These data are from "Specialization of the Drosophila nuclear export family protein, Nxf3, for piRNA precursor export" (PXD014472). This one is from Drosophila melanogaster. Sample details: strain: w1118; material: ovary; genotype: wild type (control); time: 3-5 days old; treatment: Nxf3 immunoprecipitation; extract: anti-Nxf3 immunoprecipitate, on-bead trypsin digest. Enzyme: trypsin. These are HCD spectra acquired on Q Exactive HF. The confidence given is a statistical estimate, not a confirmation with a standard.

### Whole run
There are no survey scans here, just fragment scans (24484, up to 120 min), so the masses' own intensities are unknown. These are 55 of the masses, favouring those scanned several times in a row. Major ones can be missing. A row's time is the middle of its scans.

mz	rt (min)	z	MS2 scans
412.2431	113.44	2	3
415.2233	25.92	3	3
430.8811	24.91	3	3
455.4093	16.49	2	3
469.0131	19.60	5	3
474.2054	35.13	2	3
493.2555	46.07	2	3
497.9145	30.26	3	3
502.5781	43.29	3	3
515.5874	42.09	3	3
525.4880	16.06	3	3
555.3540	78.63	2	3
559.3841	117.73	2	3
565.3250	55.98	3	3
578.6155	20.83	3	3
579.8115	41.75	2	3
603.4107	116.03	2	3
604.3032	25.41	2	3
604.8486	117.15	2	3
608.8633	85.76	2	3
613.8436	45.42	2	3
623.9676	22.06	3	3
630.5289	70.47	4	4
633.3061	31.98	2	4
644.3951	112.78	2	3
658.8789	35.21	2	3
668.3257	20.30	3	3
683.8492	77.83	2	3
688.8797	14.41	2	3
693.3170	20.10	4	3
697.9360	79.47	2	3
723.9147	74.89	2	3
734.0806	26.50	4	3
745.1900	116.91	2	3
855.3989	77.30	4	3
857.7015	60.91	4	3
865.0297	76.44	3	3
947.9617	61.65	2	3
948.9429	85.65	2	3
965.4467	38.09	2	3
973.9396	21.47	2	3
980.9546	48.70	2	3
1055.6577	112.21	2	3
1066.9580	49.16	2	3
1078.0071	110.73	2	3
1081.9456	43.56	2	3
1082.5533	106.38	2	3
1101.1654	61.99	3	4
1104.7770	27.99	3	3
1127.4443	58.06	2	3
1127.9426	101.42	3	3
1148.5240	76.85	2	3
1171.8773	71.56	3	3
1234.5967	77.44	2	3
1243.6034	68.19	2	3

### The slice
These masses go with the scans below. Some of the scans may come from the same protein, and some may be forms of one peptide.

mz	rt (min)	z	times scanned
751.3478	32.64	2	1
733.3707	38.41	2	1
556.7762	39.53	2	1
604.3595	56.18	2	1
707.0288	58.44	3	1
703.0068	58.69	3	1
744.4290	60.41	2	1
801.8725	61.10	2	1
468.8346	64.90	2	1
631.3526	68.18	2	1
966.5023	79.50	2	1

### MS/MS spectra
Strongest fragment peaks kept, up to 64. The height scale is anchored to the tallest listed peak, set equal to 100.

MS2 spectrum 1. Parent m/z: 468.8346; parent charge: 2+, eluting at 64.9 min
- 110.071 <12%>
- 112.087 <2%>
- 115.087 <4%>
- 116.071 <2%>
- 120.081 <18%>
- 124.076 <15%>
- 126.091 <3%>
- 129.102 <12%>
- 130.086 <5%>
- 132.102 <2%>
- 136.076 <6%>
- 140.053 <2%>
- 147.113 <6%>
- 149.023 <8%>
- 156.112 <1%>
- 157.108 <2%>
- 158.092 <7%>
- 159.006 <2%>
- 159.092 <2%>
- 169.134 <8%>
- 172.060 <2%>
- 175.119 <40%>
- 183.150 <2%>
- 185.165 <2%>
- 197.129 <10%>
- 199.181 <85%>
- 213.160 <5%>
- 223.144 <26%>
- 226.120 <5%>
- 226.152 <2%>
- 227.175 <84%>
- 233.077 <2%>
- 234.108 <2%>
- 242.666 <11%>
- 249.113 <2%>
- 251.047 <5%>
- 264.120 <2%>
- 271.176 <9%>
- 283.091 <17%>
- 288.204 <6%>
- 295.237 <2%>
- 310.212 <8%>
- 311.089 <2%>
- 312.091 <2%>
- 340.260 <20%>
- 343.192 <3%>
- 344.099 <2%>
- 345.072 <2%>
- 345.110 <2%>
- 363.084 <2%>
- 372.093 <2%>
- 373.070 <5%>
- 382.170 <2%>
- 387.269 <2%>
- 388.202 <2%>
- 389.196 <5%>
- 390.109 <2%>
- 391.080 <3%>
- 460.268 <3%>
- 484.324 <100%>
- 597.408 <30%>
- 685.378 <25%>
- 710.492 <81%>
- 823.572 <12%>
Fragment assignments: y1 +R 175.12 | y2 +L 288.20 | y3 +V 387.27 | y4 +P 484.32 | y4²⁺ 242.67 | y5 +I 597.41 | y6 +L 710.49 | y7 +L 823.57 | b2 +LL 227.18 | b3 +L 340.26 | y1-H2O 157.11 | y1-NH3 158.09 | y2-NH3 271.18 | a2 199.18 | int. PV-CO 169.13 | int. VL-CO 185.17 | int. PV 197.13 | int. VL 213.16 | int. IPV 310.21 | R-NH3 immonium 112.09
Possible peptides:
#1 LLLIPVLR, 0.99

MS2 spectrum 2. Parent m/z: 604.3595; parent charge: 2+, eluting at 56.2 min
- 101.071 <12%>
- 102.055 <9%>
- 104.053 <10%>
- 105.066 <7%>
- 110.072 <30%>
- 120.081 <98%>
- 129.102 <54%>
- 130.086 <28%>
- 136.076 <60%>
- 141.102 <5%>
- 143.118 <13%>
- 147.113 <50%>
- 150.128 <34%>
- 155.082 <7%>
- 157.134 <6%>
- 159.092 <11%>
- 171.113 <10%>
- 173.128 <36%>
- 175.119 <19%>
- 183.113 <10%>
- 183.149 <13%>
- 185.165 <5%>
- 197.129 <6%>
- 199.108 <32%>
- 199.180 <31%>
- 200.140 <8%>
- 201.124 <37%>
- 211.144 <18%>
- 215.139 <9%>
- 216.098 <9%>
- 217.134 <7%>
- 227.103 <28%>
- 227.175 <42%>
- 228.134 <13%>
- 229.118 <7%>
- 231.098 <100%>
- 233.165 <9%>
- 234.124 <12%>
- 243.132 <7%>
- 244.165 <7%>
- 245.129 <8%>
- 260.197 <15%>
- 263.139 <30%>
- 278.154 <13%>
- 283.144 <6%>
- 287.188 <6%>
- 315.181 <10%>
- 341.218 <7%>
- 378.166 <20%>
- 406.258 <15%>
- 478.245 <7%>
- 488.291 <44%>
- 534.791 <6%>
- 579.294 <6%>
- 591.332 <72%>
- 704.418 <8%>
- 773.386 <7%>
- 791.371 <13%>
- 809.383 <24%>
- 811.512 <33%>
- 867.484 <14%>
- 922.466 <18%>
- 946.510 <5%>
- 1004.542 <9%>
Fragment assignments: y1 +K 147.11 | y2 +M 278.15 | y4 +PL 488.29 | y7 +PLI 811.51 | y7²⁺ 406.26 | b2 +VA 171.11 | y1-H2O 129.10 | y1-NH3 130.09 | a2 143.12 | E immonium 102.06 | M immonium 104.05
Possible peptides:
#1 VAPEPLIPLMK, 0.98

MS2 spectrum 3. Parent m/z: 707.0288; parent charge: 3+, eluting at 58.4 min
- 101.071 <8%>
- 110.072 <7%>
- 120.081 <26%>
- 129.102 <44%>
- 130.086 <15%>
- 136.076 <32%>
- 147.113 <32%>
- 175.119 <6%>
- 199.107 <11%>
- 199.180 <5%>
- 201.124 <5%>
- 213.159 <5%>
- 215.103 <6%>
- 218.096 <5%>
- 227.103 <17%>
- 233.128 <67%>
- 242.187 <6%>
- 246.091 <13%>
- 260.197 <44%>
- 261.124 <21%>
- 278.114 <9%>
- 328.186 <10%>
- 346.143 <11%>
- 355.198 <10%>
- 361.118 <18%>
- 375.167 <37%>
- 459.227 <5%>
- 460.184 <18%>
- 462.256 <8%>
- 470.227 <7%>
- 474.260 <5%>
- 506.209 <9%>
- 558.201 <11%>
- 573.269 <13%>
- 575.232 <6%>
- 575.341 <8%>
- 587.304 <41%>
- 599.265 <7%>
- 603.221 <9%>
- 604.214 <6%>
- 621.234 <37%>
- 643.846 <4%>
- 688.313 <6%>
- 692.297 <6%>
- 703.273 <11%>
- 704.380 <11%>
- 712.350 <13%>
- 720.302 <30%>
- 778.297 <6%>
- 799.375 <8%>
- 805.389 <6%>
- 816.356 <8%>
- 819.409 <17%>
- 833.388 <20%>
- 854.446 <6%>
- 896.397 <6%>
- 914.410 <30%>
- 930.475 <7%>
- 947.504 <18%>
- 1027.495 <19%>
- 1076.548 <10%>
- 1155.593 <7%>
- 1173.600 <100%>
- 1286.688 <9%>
Fragment assignments: y1 +K 147.11 | y2 +L 260.20 | y4 +SD 462.26 | y5 +L 575.34 | y6 +E 704.38 | y7 +D 819.41 | y8 +K 947.50 | y8²⁺ 474.26 | y9 +E 1076.55 | y10 +P 1173.60 | y10²⁺ 587.30 | y11 +I 1286.69 | y11²⁺ 643.85 | b2 +PY 261.12 | b3 +N 375.17 | b4 +M 506.21 | b5 +D 621.23 | b6 +V 720.30 | b7 +L 833.39 | y1-H2O 129.10 | y1-NH3 130.09 | y2-H2O 242.19 | y8-NH3 930.48 | y10-H2O 1155.59 | b5-H2O 603.22 | b6-NH3 703.27 | b7-NH3 816.36 | a2 233.13 | a7 805.39 | int. PE-CO 199.11 | int. LS 201.12 | int. VL 213.16 | int. DV 215.10 | int. NM-CO 218.10 | int. PE 227.10 | int. NM 246.09 | int. YN 278.11 | int. DVL 328.19 | int. MDV 346.14 | int. PEK 355.20 | int. NMD 361.12 | int. MDVL 459.23 | int. NMDV 460.18 | int. PEKD 470.23 | int. PEKDE 599.27 | int. PEKDEL 712.35 | Y immonium 136.08
Possible peptides:
#1 PYNMDVLIPEKDELSDLK, 0.99

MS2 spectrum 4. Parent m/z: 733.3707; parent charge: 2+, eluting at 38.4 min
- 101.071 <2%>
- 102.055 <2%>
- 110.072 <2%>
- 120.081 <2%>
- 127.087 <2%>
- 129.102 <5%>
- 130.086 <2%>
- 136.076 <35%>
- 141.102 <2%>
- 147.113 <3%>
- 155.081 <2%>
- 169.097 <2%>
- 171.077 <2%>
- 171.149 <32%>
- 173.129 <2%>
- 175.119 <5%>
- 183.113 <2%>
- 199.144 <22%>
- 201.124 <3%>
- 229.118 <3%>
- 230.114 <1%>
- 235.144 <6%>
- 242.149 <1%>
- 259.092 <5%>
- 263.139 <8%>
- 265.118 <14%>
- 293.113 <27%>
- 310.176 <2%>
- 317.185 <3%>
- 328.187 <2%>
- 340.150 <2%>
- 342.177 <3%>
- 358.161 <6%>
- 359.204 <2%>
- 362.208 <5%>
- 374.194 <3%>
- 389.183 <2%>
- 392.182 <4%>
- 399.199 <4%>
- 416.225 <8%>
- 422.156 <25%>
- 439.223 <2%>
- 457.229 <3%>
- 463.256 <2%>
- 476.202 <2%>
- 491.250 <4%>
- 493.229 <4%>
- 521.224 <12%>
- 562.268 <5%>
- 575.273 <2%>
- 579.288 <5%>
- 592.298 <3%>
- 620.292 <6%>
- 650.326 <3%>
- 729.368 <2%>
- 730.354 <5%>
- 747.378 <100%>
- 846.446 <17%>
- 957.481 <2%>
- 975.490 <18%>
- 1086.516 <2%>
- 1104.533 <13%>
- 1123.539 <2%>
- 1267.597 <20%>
Fragment assignments: y1 +R 175.12 | y3 +PS 359.20 | y4 +G 416.23 | y5 +Y 579.29 | y6 +A 650.33 | y7 +P 747.38 | y7²⁺ 374.19 | y8 +V 846.45 | y9 +E 975.49 | y10 +E 1104.53 | y11 +Y 1267.60 | b2 +VV 199.14 | b3 +Y 362.21 | b4 +E 491.25 | b5 +E 620.29 | y3-NH3 342.18 | y4-NH3 399.20 | y5-NH3 562.27 | y7-H2O 729.37 | y7-NH3 730.35 | y9-H2O 957.48 | y10-H2O 1086.52 | a2 171.15 | a4 463.26 | a5 592.30 | int. GP-CO 127.09 | int. PA-CO 141.10 | int. GP 155.08 | int. PA 169.10 | int. EV-CO 201.12 | int. EV 229.12 | int. VY-CO 235.14 | int. EE 259.09 | int. VY 263.14 | int. YE-CO 265.12 | int. YE 293.11 | int. EEV-H2O 340.15 | int. EEV 358.16 | int. PAYG 389.18 | int. VYE 392.18 | int. YEE 422.16 | int. VYEE 521.22 | E immonium 102.06 | Y immonium 136.08
Possible peptides:
#1 VVYEEVPAYGPSR, 0.99

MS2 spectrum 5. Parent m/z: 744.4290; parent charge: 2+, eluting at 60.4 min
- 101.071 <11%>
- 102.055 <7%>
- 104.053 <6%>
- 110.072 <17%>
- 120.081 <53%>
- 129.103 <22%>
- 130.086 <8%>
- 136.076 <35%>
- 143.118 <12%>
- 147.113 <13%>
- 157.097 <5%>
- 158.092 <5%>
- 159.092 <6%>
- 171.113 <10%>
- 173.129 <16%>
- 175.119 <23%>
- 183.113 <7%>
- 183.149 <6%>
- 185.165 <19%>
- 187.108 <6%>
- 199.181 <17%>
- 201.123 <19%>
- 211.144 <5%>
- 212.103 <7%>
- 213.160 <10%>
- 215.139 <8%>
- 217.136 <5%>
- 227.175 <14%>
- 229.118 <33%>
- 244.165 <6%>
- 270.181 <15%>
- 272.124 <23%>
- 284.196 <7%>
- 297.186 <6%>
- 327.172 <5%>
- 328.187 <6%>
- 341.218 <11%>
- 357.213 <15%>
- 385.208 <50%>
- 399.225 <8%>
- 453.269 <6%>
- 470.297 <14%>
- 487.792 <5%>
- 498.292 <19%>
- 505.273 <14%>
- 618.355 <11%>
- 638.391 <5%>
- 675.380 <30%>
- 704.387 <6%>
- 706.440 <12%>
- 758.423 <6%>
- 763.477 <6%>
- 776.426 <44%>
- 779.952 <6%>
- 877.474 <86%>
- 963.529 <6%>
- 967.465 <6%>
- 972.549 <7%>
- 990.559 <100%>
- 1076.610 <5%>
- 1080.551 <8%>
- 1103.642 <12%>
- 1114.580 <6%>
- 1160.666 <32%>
Fragment assignments: y1 +R 175.12 | y5 505.27 | y6 +L 618.36 | y7 +G 675.38 | y8 +T 776.43 | y9 +T 877.47 | y10 +L 990.56 | y11 +I 1103.64 | y12 +G 1160.67 | b2 +ID 229.12 | b3 +V 328.19 | b4 +G 385.21 | b5 +I 498.29 | y1-NH3 158.09 | y8-H2O 758.42 | y10-H2O 972.55 | a2 201.12 | a4 357.21 | a5 470.30 | int. VG-CO 129.10 | int. GI-CO 143.12 | int. VG 157.10 | int. GI 171.11 | int. IL-CO 199.18 | int. LT 215.14 | int. IL 227.18 | int. VGI 270.18 | int. DVG 272.12 | int. GIL 284.20
Possible peptides:
#1 IDVGILTTGLSTAAR, 0.99

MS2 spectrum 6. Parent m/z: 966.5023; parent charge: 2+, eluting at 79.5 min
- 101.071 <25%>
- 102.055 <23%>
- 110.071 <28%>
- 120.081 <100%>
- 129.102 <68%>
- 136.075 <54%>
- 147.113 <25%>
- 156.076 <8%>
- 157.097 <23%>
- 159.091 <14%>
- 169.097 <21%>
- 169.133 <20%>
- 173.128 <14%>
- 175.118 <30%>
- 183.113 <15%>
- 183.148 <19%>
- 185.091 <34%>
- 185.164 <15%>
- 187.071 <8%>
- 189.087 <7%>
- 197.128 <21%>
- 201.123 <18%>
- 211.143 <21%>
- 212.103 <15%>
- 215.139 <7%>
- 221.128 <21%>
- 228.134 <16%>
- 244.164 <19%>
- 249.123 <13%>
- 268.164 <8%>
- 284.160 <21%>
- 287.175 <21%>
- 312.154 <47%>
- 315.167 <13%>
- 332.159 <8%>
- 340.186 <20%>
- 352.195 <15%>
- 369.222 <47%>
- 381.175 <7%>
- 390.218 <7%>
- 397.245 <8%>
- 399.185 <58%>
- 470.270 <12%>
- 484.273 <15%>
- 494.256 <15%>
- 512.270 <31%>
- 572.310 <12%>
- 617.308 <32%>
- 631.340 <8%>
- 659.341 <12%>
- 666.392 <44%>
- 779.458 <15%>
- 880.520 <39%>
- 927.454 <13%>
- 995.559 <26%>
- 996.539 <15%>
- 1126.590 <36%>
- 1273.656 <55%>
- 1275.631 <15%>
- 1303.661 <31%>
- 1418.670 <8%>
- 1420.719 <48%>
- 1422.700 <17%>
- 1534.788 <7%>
Fragment assignments: y1 +R 175.12 | y3 +PP 369.22 | y4 +T 470.27 | y6 +PV 666.39 | y8 +TL 880.52 | y9 +D 995.56 | y10 +M 1126.59 | y11 +F 1273.66 | y12 +F 1420.72 | b2 +SP 185.09 | b3 +V 284.16 | b4 +D 399.19 | b5 +L 512.27 | b6 +F 659.34 | y3-NH3 352.20 | b4-H2O 381.18 | b5-H2O 494.26 | a2 157.10 | a5 484.27 | a6 631.34 | int. PV-CO 169.13 | int. VT-CO 173.13 | int. VT-H2O 183.11 | int. LP-CO 183.15 | int. PV 197.13 | int. VT 201.12 | int. LP 211.14 | int. TL 215.14 | int. PVD 312.15 | int. PVDLF 572.31 | F immonium 120.08
Possible peptides:
#1 SPVDLFFMDTLPVTPPR, 0.99

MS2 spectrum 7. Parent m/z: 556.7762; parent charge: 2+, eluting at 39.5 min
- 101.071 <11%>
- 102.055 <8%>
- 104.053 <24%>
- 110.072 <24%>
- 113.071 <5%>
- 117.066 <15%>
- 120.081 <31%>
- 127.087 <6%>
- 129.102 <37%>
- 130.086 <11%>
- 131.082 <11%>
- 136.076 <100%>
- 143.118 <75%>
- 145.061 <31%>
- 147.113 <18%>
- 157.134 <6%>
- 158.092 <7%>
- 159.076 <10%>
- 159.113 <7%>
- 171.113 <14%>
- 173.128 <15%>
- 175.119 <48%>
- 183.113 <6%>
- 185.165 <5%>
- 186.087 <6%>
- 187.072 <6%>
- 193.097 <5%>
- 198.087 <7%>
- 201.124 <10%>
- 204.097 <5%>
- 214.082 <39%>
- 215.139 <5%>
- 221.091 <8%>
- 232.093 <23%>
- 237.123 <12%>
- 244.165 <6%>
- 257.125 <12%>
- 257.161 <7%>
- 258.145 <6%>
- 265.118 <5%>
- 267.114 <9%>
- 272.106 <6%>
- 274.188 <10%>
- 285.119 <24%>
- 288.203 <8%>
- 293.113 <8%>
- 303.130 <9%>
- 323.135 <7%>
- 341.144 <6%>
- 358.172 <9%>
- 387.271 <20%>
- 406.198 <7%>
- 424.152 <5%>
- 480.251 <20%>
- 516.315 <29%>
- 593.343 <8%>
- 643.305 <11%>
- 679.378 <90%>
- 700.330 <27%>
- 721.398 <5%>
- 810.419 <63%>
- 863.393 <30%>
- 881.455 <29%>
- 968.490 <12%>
Fragment assignments: y1 +R 175.12 | y2 +V 274.19 | y3 +L 387.27 | y4 +E 516.32 | y5 +Y 679.38 | y6 +M 810.42 | y7 +A 881.46 | y8 +S 968.49 | b2 +SG 145.06 | b3 +S 232.09 | b4 +A 303.13 | y1-NH3 158.09 | y2-NH3 257.16 | b3-H2O 214.08 | b4-H2O 285.12 | a2 117.07 | a3 204.10 | int. SA-CO 131.08 | int. SA 159.08 | int. YE-CO 265.12 | int. YE 293.11 | int. YEL 406.20 | int. MYE 424.15 | E immonium 102.06 | M immonium 104.05 | Y immonium 136.08
Possible peptides:
#1 SGSAMYELVR, 0.99

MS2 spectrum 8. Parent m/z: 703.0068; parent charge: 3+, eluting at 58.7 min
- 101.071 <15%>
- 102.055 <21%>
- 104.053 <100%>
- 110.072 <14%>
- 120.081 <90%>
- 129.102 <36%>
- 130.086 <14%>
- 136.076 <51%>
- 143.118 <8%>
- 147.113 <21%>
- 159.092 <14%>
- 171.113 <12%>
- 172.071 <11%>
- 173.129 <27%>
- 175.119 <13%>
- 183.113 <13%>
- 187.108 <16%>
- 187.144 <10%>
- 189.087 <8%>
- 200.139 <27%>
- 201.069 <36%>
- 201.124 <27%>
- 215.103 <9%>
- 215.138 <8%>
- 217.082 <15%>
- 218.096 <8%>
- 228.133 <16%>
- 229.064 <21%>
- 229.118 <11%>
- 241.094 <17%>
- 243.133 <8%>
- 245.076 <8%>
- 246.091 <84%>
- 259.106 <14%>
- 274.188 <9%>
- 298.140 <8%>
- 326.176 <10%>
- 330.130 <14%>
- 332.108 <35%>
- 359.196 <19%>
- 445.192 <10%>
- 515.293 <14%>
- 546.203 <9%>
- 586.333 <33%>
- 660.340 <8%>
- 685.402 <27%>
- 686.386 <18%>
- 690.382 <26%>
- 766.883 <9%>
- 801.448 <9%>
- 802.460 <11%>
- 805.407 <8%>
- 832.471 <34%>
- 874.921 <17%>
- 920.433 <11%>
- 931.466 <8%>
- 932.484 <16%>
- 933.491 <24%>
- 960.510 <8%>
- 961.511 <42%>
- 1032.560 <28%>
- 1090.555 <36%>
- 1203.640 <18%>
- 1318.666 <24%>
Fragment assignments: y1 +K 147.11 | y3 +PD 359.20 | y4 +R 515.29 | y5 +A 586.33 | y6 +V 685.40 | y7 +F 832.47 | y8 +E 961.51 | y9 +E 1090.56 | y10 +L 1203.64 | y11 +D 1318.67 | y13²⁺ +DV 766.88 | y16²⁺ +LSE 931.47 | b2 +MN 246.09 | b15²⁺ 874.92 | y1-H2O 129.10 | y1-NH3 130.09 | b2-NH3 229.06 | a2 218.10 | int. VA-CO 143.12 | int. VA 171.11 | int. LS-CO 173.13 | int. LS-H2O 183.11 | int. DV-CO 187.11 | int. SE-CO 189.09 | int. NL-CO 200.14 | int. LS 201.12 | int. DV 215.10 | int. LE-CO 215.14 | int. SE 217.08 | int. NL 228.13 | int. DL 229.12 | int. LE 243.13 | int. ED 245.08 | int. DVD 330.13 | int. SED 332.11 | int. LSED 445.19 | E immonium 102.06 | M immonium 104.05 | F immonium 120.08
Possible peptides:
#1 MNLSEDVDLEEFVARPDK, 0.99

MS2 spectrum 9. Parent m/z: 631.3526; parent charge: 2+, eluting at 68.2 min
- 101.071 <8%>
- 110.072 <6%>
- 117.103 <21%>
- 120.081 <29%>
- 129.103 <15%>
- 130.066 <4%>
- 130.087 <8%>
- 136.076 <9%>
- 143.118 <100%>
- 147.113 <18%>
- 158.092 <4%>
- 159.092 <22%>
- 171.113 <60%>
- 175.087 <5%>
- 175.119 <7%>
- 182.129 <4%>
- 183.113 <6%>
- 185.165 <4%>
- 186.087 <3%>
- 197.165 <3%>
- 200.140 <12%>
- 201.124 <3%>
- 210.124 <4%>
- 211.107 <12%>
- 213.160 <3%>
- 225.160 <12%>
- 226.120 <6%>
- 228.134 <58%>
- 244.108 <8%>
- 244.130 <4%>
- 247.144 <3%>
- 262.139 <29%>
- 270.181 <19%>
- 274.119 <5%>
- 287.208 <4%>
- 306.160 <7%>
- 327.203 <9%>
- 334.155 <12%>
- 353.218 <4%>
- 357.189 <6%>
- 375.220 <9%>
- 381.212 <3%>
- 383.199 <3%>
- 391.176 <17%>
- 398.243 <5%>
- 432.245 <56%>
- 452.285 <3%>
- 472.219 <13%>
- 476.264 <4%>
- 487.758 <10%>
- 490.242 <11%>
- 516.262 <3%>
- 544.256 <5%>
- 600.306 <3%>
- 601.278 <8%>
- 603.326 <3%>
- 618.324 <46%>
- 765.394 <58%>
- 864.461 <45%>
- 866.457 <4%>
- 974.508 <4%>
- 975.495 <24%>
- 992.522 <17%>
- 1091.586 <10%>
Fragment assignments: y1 +K 147.11 | y2 +D 262.14 | y3 +L 375.22 | y4 +G 432.25 | y5 +W 618.32 | y6 +F 765.39 | y6²⁺ 383.20 | y7 +V 864.46 | y8 +Q 992.52 | y9 +V 1091.59 | b2 +GI 171.11 | b3 +V 270.18 | b4 +Q 398.24 | y1-H2O 129.10 | y1-NH3 130.09 | y2-H2O 244.13 | y8-H2O 974.51 | y8-NH3 975.50 | y8-H2O²⁺ 487.76 | b4-NH3 381.21 | a2 143.12 | int. IV-CO 185.17 | int. VQ-CO 200.14 | int. IV 213.16 | int. VQ 228.13 | int. WG 244.11 | int. VF 247.14 | int. FW-CO 306.16 | int. VQV 327.20 | int. FW 334.16 | int. WGL 357.19 | int. FWG 391.18 | int. WGLD 472.22 | int. VFWG 490.24 | Q immonium 101.07 | F immonium 120.08 | W immonium 159.09
Possible peptides:
#1 GIVQVFWGLDK, 0.99

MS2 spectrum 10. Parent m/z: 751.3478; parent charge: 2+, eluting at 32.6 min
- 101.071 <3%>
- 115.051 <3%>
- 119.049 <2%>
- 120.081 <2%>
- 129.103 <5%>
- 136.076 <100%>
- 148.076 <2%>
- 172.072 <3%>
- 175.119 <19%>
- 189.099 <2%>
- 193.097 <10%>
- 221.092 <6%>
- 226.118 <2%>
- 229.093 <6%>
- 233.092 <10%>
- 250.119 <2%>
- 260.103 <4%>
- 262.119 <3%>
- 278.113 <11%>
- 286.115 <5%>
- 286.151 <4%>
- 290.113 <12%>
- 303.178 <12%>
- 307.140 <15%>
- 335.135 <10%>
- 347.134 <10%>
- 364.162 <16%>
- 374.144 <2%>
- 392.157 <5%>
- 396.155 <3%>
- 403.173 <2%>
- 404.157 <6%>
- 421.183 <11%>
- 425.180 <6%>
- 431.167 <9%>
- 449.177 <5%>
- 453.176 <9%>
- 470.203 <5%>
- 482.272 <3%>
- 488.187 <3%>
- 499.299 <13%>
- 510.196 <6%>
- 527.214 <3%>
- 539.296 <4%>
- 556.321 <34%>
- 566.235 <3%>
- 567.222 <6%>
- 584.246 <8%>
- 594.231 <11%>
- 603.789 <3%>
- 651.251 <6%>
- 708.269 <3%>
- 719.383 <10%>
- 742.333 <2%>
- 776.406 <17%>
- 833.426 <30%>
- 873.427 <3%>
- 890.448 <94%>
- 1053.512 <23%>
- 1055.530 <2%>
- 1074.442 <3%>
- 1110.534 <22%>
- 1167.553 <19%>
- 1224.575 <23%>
Fragment assignments: y1 +R 175.12 | y2 +Q 303.18 | y4 +PV 499.30 | y5 +G 556.32 | y6 +Y 719.38 | y7 +G 776.41 | y8 +G 833.43 | y9 +G 890.45 | y10 +Y 1053.51 | y11 +G 1110.53 | y12 +G 1167.55 | y13 +G 1224.58 | b2 +GG 115.05 | b3 +Y 278.11 | b4 +G 335.14 | b5 +G 392.16 | b6 +G 449.18 | y2-NH3 286.15 | y4-NH3 482.27 | y5-NH3 539.30 | y9-NH3 873.43 | b3-H2O 260.10 | b5-H2O 374.14 | b6-H2O 431.17 | b7-H2O 594.23 | b8-H2O 651.25 | b9-H2O 708.27 | a3 250.12 | a4 307.14 | a5 364.16 | a6 421.18 | parent-H2O²⁺ 742.33 | int. GGG 172.07 | int. GY-CO 193.10 | int. GY 221.09 | Q immonium 101.07 | Y immonium 136.08
Possible peptides:
#1 GGYGGGYGGGYGPVQR, 0.99

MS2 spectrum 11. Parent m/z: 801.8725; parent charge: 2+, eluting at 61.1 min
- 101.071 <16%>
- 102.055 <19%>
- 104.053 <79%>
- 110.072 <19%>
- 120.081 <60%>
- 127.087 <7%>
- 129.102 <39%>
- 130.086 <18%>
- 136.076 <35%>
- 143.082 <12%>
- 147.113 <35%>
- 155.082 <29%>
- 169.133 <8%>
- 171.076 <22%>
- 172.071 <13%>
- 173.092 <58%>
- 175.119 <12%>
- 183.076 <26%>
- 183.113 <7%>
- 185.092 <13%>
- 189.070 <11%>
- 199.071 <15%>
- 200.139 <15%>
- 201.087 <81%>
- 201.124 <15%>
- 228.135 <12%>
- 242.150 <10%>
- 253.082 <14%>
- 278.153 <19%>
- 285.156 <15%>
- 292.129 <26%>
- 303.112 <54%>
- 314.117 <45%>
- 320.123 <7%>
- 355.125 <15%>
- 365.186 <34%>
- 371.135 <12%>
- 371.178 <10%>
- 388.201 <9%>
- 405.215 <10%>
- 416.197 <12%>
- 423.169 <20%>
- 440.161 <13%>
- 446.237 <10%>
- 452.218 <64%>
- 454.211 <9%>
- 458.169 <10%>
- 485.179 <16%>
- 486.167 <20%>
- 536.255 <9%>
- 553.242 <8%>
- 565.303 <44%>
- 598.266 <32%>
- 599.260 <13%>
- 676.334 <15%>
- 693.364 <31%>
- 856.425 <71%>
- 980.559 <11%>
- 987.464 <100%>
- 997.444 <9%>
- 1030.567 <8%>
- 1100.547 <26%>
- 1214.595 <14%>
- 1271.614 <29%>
Fragment assignments: y1 +K 147.11 | y2 +M 278.15 | y3 +S 365.19 | y4 +S 452.22 | y5 +L 565.30 | y6 +Q 693.36 | y7 +Y 856.43 | y8 +M 987.46 | y9 +I 1100.55 | y10 +N 1214.60 | y11 +G 1271.61 | b2 +EA 201.09 | y1-H2O 129.10 | y1-NH3 130.09 | y6-NH3 676.33 | b2-H2O 183.08 | b3-H2O 314.12 | b4-H2O 371.14 | b5-H2O 485.18 | b5-NH3 486.17 | b6-H2O 598.27 | a1 102.06 | a2 173.09 | int. GN 172.07 | int. LS-H2O 183.11 | int. MG 189.07 | int. NI-CO 200.14 | int. LS 201.12 | int. NI 228.14 | int. QL 242.15 | int. GNI 285.16 | int. YQ 292.13 | int. MGN 303.11 | int. YQL 405.22 | int. MGNI 416.20 | int. MYQ 423.17 | int. IMYQ 536.26 | Q immonium 101.07 | M immonium 104.05 | Y immonium 136.08
Possible peptides:
#1 EAMGNIMYQLSSMK, 0.99

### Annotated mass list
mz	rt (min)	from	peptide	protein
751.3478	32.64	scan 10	GGYGGGYGGGYGPVQR	Cp15
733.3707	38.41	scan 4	VVYEEVPAYGPSR	Cp15
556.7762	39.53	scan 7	SGSAMYELVR	Vha68-2 (or a close relative)
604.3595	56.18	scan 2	VAPEPLIPLMK	defl
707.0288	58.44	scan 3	PYNMDVLIPEKDELSDLK	26S proteasome regulatory subunit 6B (E1UIA5)
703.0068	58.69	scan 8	MNLSEDVDLEEFVARPDK	26S proteasome regulatory subunit 6B (E1UIA5)
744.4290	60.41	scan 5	IDVGILTTGLSTAAR	dpa
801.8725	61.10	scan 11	EAMGNIMYQLSSMK	Vha68-2
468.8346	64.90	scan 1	LLLIPVLR	defl
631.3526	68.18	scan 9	GIVQVFWGLDK	Vha68-2 (or a close relative)
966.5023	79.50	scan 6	SPVDLFFMDTLPVTPPR	RpI1

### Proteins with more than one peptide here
- Scans 1 and 2: 2 peptides of Integrator complex subunit 7 (defl, Q9VT41). These scans cover residues 197-204 and 623-633 of its 1001 residues.
- Scans 3 and 8: 2 peptides of 26S proteasome regulatory subunit 6B (CG16916, E1UIA5). These scans cover residues 2-19 and 347-364 of its 413 residues.
- Scans 4 and 10: 2 peptides of Chorion protein S15 (Cp15, P07185). These scans cover residues 26-54 of its 115 residues.
- Scans 7, 9 and 11: 3 peptides of V-type proton ATPase catalytic subunit A isoform 2 (Vha68-2, Q27331). These scans cover residues 33-42, 424-434 and 569-582 of its 614 residues. 2 of the peptides could also come from a close relative.